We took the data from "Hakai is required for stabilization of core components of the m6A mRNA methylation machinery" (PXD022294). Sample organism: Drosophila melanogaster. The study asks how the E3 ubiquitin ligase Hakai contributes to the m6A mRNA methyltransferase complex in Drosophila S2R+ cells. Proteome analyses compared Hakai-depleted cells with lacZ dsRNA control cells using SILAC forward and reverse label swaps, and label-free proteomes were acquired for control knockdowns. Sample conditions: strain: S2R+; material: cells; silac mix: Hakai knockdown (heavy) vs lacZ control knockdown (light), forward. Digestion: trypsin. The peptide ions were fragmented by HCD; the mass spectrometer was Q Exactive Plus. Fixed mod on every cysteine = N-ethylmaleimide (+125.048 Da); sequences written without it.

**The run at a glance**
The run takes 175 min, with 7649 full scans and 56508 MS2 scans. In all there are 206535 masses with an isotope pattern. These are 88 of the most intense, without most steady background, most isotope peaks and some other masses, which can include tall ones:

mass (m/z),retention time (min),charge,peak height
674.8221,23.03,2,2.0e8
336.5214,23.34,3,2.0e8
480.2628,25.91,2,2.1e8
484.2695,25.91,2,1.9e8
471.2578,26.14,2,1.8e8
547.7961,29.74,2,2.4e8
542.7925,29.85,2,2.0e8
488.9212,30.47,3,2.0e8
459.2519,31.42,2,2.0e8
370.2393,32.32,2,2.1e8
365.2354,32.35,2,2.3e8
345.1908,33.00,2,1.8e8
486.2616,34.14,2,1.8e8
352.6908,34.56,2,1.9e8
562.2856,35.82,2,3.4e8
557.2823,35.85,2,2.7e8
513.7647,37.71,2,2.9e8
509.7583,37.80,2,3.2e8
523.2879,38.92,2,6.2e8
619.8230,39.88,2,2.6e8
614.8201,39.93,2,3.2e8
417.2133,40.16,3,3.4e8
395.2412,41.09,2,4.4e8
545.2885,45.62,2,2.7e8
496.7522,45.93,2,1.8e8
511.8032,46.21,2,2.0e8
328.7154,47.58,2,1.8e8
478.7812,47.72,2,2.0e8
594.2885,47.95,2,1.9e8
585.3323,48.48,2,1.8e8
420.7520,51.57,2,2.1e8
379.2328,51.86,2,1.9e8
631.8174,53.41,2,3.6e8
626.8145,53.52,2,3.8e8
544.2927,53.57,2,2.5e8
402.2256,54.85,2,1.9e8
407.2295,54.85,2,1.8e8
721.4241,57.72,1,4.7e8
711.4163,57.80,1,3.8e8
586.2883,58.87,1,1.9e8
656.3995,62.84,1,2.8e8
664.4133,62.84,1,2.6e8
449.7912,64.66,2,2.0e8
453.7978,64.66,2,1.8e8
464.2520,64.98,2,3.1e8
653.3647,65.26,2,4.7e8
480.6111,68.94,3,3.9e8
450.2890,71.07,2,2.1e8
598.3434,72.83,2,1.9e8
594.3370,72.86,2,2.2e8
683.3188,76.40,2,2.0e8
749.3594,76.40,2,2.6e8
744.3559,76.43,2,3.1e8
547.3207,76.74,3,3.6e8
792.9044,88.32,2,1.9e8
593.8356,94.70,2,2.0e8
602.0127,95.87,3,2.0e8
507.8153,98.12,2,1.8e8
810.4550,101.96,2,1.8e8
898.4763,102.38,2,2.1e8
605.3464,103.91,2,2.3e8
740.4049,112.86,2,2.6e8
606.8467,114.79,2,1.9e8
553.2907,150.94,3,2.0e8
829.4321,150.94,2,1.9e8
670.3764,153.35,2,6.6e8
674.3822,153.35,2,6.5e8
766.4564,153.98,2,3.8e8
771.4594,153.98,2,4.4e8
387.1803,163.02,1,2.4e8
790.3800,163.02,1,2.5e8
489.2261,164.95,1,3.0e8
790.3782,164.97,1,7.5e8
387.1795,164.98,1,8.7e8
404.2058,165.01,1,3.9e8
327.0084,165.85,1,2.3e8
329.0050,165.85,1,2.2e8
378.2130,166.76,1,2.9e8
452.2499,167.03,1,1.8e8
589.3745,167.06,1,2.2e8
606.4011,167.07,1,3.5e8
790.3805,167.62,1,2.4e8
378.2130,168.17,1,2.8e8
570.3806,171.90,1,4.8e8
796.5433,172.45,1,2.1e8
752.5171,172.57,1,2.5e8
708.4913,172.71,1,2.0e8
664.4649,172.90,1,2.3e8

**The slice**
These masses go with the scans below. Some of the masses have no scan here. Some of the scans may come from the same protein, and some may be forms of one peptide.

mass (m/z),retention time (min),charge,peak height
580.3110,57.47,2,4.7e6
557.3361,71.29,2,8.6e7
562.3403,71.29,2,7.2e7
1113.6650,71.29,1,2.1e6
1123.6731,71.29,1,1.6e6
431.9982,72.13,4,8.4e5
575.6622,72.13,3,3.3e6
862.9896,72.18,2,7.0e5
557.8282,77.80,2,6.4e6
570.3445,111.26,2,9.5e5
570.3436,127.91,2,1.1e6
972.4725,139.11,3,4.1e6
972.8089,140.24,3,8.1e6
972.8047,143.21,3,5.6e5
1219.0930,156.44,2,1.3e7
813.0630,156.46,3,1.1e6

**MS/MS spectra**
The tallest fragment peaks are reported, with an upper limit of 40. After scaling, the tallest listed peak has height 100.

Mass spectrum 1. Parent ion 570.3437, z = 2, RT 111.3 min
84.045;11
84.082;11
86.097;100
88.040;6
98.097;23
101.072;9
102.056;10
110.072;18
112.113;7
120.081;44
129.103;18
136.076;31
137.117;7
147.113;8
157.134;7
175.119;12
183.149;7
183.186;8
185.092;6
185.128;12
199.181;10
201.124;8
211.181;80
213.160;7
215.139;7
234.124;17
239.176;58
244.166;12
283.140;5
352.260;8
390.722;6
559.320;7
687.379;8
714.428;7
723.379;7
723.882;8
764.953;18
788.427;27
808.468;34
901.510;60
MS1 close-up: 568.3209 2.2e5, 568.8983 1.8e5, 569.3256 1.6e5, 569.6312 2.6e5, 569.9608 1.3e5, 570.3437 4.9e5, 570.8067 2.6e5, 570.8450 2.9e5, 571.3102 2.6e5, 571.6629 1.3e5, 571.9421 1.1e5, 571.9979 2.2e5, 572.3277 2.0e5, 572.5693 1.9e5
What each peak is: y1 +R at 175.119; y5 at 559.320; y6 +Q at 687.379; y7 +T at 788.427; y8 +L at 901.510; b2 +[Delta:H(2)C(2)]-IV at 239.176; b3 +L at 352.260; a1 at 112.113; a2 at 211.181; internal-LA-CO at 157.134; internal-LA at 185.128; internal-VL at 213.160; internal-LT at 215.139; imm(E-H2O) at 84.045; imm(L/I) at 86.097; imm(Q) at 101.072; imm(E) at 102.056
Possible peptides:
* [Delta:H(2)C(2)]-IVLTQAELAR (prob. 75%)
* none of these (prob. 25%)
Protein: Periodic tryptophan protein 1 homolog (nclb, A1Z8D0), if the peptide is right

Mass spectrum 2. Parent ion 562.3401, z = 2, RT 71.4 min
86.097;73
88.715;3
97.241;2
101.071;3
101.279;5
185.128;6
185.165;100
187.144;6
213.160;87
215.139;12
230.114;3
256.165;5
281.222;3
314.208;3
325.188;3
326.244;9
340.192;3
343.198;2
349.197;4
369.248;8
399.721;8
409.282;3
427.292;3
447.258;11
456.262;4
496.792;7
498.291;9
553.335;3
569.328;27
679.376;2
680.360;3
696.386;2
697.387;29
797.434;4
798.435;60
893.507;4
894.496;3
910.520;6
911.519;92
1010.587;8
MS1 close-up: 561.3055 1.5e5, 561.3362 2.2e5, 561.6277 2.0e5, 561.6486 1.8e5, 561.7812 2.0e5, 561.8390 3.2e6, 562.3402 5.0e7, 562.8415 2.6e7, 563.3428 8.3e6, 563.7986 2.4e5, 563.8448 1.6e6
What each peak is: y1 +R[Label:13C(6)15N(4)] at 185.128; y2 +A at 256.165; y3 +L at 369.248; y4 +E at 498.291; y5 +A at 569.328; y6 +Q at 697.387; y6^2 at 349.197; y7 +T at 798.435; y7^2 at 399.721; y8 +L at 911.519; y8^2 at 456.262; y9 +V at 1010.587; b2 +IV at 213.160; b3 +L at 326.244; b4 +T at 427.292; y6-H2O at 679.376; y6-NH3 at 680.360; y6-H2O^2 at 340.192; y8-H2O at 893.507; y8-NH3 at 894.496; y8-H2O^2 at 447.258; y9-H2O^2 at 496.792; b4-H2O at 409.282; a2 at 185.165; precursor-H2O^2 at 553.335; internal-LT-CO at 187.144; internal-LT at 215.139; internal-TQ at 230.114; internal-VLT at 314.208; internal-LTQ-H2O at 325.188; internal-LTQ at 343.198; imm(L/I) at 86.097; imm(Q) at 101.071
Possible peptides:
* IVLTQAELAR[Label:13C(6)15N(4)] (prob. 99%)
Protein: Periodic tryptophan protein 1 homolog (nclb, A1Z8D0)

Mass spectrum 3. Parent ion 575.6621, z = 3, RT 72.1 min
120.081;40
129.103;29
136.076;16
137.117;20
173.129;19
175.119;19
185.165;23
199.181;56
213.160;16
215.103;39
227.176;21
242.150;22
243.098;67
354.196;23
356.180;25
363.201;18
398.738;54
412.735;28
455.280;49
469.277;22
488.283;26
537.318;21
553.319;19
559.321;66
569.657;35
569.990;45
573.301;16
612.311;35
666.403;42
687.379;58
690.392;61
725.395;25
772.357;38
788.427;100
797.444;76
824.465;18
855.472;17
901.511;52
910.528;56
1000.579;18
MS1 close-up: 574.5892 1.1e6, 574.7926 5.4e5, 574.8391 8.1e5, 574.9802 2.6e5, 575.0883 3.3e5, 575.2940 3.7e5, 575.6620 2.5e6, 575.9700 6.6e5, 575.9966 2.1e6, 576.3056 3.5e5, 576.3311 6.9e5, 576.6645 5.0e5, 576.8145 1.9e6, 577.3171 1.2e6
What each peak is: y1 +R at 175.119; y4 +ELA at 488.283; y5 +A at 559.321; y6 +Q at 687.379; y7 +T at 788.427; y8 +L at 901.511; y9 +V at 1000.579; y14^3 at 537.318; b5 at 612.311; b6 +I at 725.395; b6^2 at 363.201; b7 +V at 824.465; b7^2 at 412.735; b8^2 +L at 469.277; b6-H2O^2 at 354.196; precursor-H2O^3 at 569.657; precursor-NH3^3 at 569.990; internal-IV-CO at 185.165; internal-IV at 213.160
Possible peptides:
* DRPDKIVLTQAELAR (prob. 99%)
Protein: Periodic tryptophan protein 1 homolog (nclb, A1Z8D0)

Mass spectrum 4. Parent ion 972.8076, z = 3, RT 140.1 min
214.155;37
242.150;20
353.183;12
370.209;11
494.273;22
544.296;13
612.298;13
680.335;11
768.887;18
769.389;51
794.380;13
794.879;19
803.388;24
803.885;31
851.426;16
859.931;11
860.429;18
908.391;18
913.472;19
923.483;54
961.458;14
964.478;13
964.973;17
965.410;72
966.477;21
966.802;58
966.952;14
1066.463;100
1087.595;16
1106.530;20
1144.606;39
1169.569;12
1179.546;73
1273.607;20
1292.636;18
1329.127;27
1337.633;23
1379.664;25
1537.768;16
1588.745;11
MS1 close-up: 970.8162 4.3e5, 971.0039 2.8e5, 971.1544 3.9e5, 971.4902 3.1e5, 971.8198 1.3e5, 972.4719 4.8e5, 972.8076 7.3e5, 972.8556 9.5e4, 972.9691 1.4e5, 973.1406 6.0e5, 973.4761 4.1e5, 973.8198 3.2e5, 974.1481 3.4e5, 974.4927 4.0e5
What each peak is: y4 at 494.273; y6 +AD at 680.335; y7 +C at 908.391; y8 +G at 965.410; y9 +T at 1066.463; y10 +L at 1179.546; y11 +I at 1292.636; y12 +S at 1379.664; y17^2 at 966.952; y22^2 at 1273.607; b2 +QI at 242.150; b3 +Q at 370.209; b11 at 1337.633; b13^2 +AQ at 768.887; y23-NH3^2 at 1329.127; b3-NH3 at 353.183; b14-H2O^2 at 803.388; b14-NH3^2 at 803.885; b15-H2O^2 at 859.931; b15-NH3^2 at 860.429; a2 at 214.155; precursor-H2O^3 at 966.477; precursor-NH3^3 at 966.802; b13^2+i at 769.389
Possible peptides:
* QIQSLEFHPQEAQSILTGCADGYVR as its M+1 isotope (prob. 99%)
Protein: Periodic tryptophan protein 1 homolog (nclb, A1Z8D0)

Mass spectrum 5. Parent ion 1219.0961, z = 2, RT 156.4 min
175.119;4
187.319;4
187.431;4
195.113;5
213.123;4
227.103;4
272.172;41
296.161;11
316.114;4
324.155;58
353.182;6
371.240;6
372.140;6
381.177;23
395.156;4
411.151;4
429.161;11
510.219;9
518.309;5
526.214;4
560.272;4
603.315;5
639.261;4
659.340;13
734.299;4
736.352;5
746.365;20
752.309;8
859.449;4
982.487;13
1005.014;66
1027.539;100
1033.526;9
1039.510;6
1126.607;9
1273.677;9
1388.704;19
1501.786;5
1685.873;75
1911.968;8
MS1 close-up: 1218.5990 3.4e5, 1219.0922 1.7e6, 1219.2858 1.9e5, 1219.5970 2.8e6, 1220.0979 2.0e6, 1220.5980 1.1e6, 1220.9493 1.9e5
What each peak is: y1 +R at 175.119; y2 +P at 272.172; y3 +V at 371.240; y4 +F at 518.309; y5 +C at 746.365; y6 +L at 859.449; y8 +PA at 1027.539; y9 +V at 1126.607; y10 +F at 1273.677; y11 +D at 1388.704; y12 +I at 1501.786; y14 +PS at 1685.873; y16 +PE at 1911.968; y17^2 +P at 1005.014; y18^2 +G at 1033.526; b3 +[Acetyl]-AEE at 372.140; b4 +G at 429.161; b5 +P at 526.214; b7 +PE at 752.309; b4-H2O at 411.151; b7-H2O at 734.299; internal-PP at 195.113; internal-PE at 227.103; internal-EEG at 316.114; internal-PPE at 324.155; internal-EGPP at 381.177; internal-PSIDF at 560.272; internal-PSIDFV at 659.340
Possible peptides:
* [Acetyl]-AEEGPPEPSIDFVPALCFVPR (prob. 99%)
Protein: Periodic tryptophan protein 1 homolog (nclb, A1Z8D0)

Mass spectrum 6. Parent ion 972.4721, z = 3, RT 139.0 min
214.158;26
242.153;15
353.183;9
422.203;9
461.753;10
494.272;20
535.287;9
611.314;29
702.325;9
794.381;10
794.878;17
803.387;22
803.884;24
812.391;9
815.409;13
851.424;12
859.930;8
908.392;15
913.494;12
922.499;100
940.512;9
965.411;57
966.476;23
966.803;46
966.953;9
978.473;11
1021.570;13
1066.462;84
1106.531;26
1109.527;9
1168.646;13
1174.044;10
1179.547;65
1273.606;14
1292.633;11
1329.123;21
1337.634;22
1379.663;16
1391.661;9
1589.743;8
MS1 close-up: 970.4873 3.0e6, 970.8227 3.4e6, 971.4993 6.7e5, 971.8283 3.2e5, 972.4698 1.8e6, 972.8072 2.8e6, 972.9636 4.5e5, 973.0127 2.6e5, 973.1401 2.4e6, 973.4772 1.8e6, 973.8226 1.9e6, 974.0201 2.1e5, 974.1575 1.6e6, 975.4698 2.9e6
What each peak is: y4 at 494.272; y7 +CAD at 908.392; y8 +G at 965.411; y9 +T at 1066.462; y10 +L at 1179.547; y11 +I at 1292.633; y12 +S at 1379.663; y17^2 at 966.953; y22^2 at 1273.606; b2 +QI at 242.153; b14^2 at 812.391; y23-NH3^2 at 1329.123; b3-NH3 at 353.183; b12-NH3 at 1391.661; b14-H2O^2 at 803.387; b14-NH3^2 at 803.884; b15-H2O^2 at 859.930; b19-H2O^2 at 1109.527; a2 at 214.158; precursor-H2O^3 at 966.476; precursor-NH3^3 at 966.803
Possible peptides:
* QIQSLEFHPQEAQSILTGCADGYVR (prob. 90%)
Protein: Periodic tryptophan protein 1 homolog (nclb, A1Z8D0)

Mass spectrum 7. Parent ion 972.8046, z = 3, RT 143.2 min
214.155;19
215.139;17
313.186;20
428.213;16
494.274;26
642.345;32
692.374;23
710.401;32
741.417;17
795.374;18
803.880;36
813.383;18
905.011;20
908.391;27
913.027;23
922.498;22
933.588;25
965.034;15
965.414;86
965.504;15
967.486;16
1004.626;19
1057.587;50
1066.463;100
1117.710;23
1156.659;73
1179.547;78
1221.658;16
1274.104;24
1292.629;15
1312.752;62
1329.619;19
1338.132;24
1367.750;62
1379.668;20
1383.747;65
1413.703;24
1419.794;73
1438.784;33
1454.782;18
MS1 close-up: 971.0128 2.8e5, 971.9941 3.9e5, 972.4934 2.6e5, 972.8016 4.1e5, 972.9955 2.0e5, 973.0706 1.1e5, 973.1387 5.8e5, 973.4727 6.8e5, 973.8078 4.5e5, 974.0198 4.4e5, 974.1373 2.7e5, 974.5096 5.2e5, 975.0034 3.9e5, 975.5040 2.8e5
What each peak is: y4 at 494.274; y7 +CAD at 908.391; y8 +G at 965.414; y9 +T at 1066.463; y10 +L at 1179.547; y11 +I at 1292.629; y12 +S at 1379.668; y22^2 at 1274.104; y23^2 +Q at 1338.132; y23-NH3^2 at 1329.619; b14-H2O^2 at 803.880; b17-H2O^2 at 967.486; a2 at 214.155
Possible peptides:
* QIQSLEFHPQ[Deamidated]EAQSILTGCADGYVR (prob. 35%)
* QIQSLEFHPQEAQ[Deamidated]SILTGCADGYVR (prob. 30%)
* QIQSLEFHPQEAQSILTGCADGYVR as its M+1 isotope (prob. 10%)
* QIQ[Deamidated]SLEFHPQEAQSILTGCADGYVR (prob. 10%)
* none of these (prob. 15%)
Protein: Periodic tryptophan protein 1 homolog (nclb, A1Z8D0)

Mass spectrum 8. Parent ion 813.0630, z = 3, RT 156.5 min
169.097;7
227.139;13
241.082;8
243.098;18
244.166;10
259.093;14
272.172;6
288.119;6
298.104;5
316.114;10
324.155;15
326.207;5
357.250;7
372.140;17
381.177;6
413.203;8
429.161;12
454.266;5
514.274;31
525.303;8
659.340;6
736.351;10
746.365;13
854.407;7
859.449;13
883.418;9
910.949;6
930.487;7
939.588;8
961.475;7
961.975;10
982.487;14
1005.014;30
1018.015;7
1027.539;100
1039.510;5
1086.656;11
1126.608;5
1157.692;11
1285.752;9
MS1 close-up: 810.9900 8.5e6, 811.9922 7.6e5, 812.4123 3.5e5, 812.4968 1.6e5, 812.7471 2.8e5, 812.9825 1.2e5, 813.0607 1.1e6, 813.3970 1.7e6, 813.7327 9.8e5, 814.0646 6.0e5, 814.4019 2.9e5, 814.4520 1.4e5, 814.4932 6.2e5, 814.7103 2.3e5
The same neutral mass as scan 5, in a different charge state and at about the same time. Shared peaks include that scan's b3, b4, y2, y5, y6, y8, y9 and y17^2.
What each peak is: y2 +PR at 272.172; y5 +CFV at 746.365; y6 +L at 859.449; y7 +A at 930.487; y8 +P at 1027.539; y8^2 at 514.274; y9 +V at 1126.608; y17^2 at 1005.014; b2 +[Acetyl]-AE at 243.098; b3 +E at 372.140; b4 +G at 429.161; internal-PA at 169.097; internal-EE-H2O at 241.082; internal-EE at 259.093; internal-EEG-H2O at 298.104; internal-EEG at 316.114; internal-PPE at 324.155; internal-EGPP at 381.177; internal-PSID at 413.203; internal-PSIDFV at 659.340
Possible peptides:
* [Acetyl]-AEEGPPEPSIDFVPALCFVPR (prob. 90%)
Protein: Periodic tryptophan protein 1 homolog (nclb, A1Z8D0)

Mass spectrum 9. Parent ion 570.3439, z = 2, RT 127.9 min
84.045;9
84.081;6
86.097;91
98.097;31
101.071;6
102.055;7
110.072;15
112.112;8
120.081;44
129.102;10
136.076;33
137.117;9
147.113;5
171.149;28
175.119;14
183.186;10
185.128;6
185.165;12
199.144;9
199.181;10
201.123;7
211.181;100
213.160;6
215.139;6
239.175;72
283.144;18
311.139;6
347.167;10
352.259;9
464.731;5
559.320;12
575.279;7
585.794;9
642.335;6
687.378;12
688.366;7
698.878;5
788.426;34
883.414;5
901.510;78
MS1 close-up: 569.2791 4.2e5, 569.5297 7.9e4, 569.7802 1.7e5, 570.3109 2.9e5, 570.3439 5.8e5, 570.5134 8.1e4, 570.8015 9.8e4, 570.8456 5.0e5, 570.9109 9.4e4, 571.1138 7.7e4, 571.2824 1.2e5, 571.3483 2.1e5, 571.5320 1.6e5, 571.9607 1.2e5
Compared with scan 3, this peptide measures about 585.29 Da lighter. Recurring here: that scan's y1, y5, y6, y7 and y8. Moved by the same mass: that scan's b7 to 239.175 (b2 here).
What each peak is: y1 +R at 175.119; y5 at 559.320; y6 +Q at 687.378; y7 +T at 788.426; y8 +L at 901.510; b2 +[Delta:H(2)C(2)]-IV at 239.175; b3 +L at 352.259; a1 at 112.112; a2 at 211.181; internal-LA at 185.128; internal-VL-CO at 185.165; internal-VL at 213.160; internal-LT at 215.139; imm(E-H2O) at 84.045; imm(L/I) at 86.097; imm(Q) at 101.071; imm(E) at 102.055
Possible peptides:
* [Delta:H(2)C(2)]-IVLTQAELAR (prob. 75%)
* none of these (prob. 25%)
Protein: Periodic tryptophan protein 1 homolog (nclb, A1Z8D0), if the peptide is right

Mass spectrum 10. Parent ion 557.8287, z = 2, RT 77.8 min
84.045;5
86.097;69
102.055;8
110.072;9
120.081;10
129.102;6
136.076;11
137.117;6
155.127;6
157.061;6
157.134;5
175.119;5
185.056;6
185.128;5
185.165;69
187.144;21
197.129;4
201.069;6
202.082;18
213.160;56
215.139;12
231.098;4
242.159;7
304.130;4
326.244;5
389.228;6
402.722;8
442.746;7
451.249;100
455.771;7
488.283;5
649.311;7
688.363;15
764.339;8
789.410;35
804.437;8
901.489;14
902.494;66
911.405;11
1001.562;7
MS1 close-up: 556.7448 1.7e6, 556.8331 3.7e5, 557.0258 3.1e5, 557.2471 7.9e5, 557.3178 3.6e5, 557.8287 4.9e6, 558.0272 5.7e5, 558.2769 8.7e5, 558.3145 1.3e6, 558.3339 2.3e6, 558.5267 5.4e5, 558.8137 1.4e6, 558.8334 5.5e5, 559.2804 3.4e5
Against scan 2, this peptide measures about 9.02 Da lighter. Shared peaks include scan 2's b2 and b3. Shifted by that mass: scan 2's y6 to 688.363, y7 to 789.410, y8 to 902.494, y9 to 1001.562.
What each peak is: y1 +R at 175.119; y4 +ELA at 488.283; y6 +Q[Deamidated]A at 688.363; y7 +T at 789.410; y8 +L at 902.494; y9 +V at 1001.562; b2 +IV at 213.160; b3 +L at 326.244; y8-H2O^2 at 442.746; a2 at 185.165; internal-LA-CO at 157.134; internal-LA at 185.128; internal-LT-CO at 187.144; internal-LT-H2O at 197.129; internal-LT at 215.139; internal-TQ[Deamidated] at 231.098; imm(E-H2O) at 84.045; imm(L/I) at 86.097; imm(E) at 102.055
Possible peptides:
* IVLTQ[Deamidated]AELAR (prob. 98%)
Protein: Periodic tryptophan protein 1 homolog (nclb, A1Z8D0)

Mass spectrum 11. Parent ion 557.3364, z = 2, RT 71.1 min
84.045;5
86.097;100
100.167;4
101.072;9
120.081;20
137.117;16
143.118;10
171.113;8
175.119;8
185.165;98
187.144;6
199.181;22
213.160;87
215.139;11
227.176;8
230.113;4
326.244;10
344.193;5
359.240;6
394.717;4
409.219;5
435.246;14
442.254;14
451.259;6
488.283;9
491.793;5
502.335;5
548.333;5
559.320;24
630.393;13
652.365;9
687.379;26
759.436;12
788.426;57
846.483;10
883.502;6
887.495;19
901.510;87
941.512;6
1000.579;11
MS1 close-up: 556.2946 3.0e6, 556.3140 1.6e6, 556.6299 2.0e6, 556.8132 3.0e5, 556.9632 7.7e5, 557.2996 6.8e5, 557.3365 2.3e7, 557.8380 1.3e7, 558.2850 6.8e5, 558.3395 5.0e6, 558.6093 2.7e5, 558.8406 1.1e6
Compared with scan 10, this peptide measures about 0.98 Da lighter. Recurring here: that scan's b2, b3, y1 and y4. Shifted by that mass: that scan's y6 to 687.379, y7 to 788.426, y8 to 901.510, y9 to 1000.579.
What each peak is: y1 +R at 175.119; y3 +LA at 359.240; y4 +E at 488.283; y5 +A at 559.320; y6 +Q at 687.379; y6^2 at 344.193; y7 +T at 788.426; y7^2 at 394.717; y8 +L at 901.510; y8^2 at 451.259; y9 +V at 1000.579; b2 +IV at 213.160; b3 +L at 326.244; y8-H2O at 883.502; y8-H2O^2 at 442.254; y9-H2O^2 at 491.793; a2 at 185.165; precursor-H2O^2 at 548.333; internal-LT-CO at 187.144; internal-LT at 215.139; internal-TQ at 230.113; imm(E-H2O) at 84.045; imm(L/I) at 86.097; imm(Q) at 101.072
Possible peptides:
* IVLTQAELAR (prob. 99%)
Protein: Periodic tryptophan protein 1 homolog (nclb, A1Z8D0)
Another precursor seems to contribute: IIQEGATLLR (2+), giving b2 at 227.176; y4 at 502.335; y6 at 630.393; y7 at 759.436; y8 at 887.495

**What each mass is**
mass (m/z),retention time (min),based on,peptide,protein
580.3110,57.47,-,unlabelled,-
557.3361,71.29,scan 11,IVLTQAELAR,nclb
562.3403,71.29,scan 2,IVLTQAELAR[Label:13C(6)15N(4)],nclb
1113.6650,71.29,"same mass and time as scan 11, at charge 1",IVLTQAELAR,nclb
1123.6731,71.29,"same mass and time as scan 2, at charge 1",IVLTQAELAR[Label:13C(6)15N(4)],nclb
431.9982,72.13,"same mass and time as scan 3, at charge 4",DRPDKIVLTQAELAR,nclb
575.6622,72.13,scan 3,DRPDKIVLTQAELAR,nclb
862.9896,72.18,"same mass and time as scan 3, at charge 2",DRPDKIVLTQAELAR,nclb
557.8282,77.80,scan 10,IVLTQ[Deamidated]AELAR,nclb
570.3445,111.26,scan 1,[Delta:H(2)C(2)]-IVLTQAELAR (uncertain),"nclb, if the peptide is right"
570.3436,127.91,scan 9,[Delta:H(2)C(2)]-IVLTQAELAR (uncertain),"nclb, if the peptide is right"
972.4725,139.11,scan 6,QIQSLEFHPQEAQSILTGCADGYVR,nclb
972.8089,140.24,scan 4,QIQSLEFHPQEAQSILTGCADGYVR as its M+1 isotope,nclb
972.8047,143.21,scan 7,QIQSLEFHPQ[Deamidated]EAQSILTGCADGYVR (modification uncertain),nclb
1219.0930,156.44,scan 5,[Acetyl]-AEEGPPEPSIDFVPALCFVPR,nclb
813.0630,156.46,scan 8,[Acetyl]-AEEGPPEPSIDFVPALCFVPR,nclb

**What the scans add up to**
- Scans 2, 3, 4, 5, 6, 7, 8, 10 and 11: 4 peptides of Periodic tryptophan protein 1 homolog (nclb, A1Z8D0). These scans cover residues 2-22, 27-41 and 279-303 of its 459 residues. Scans 1 and 9 may belong here too.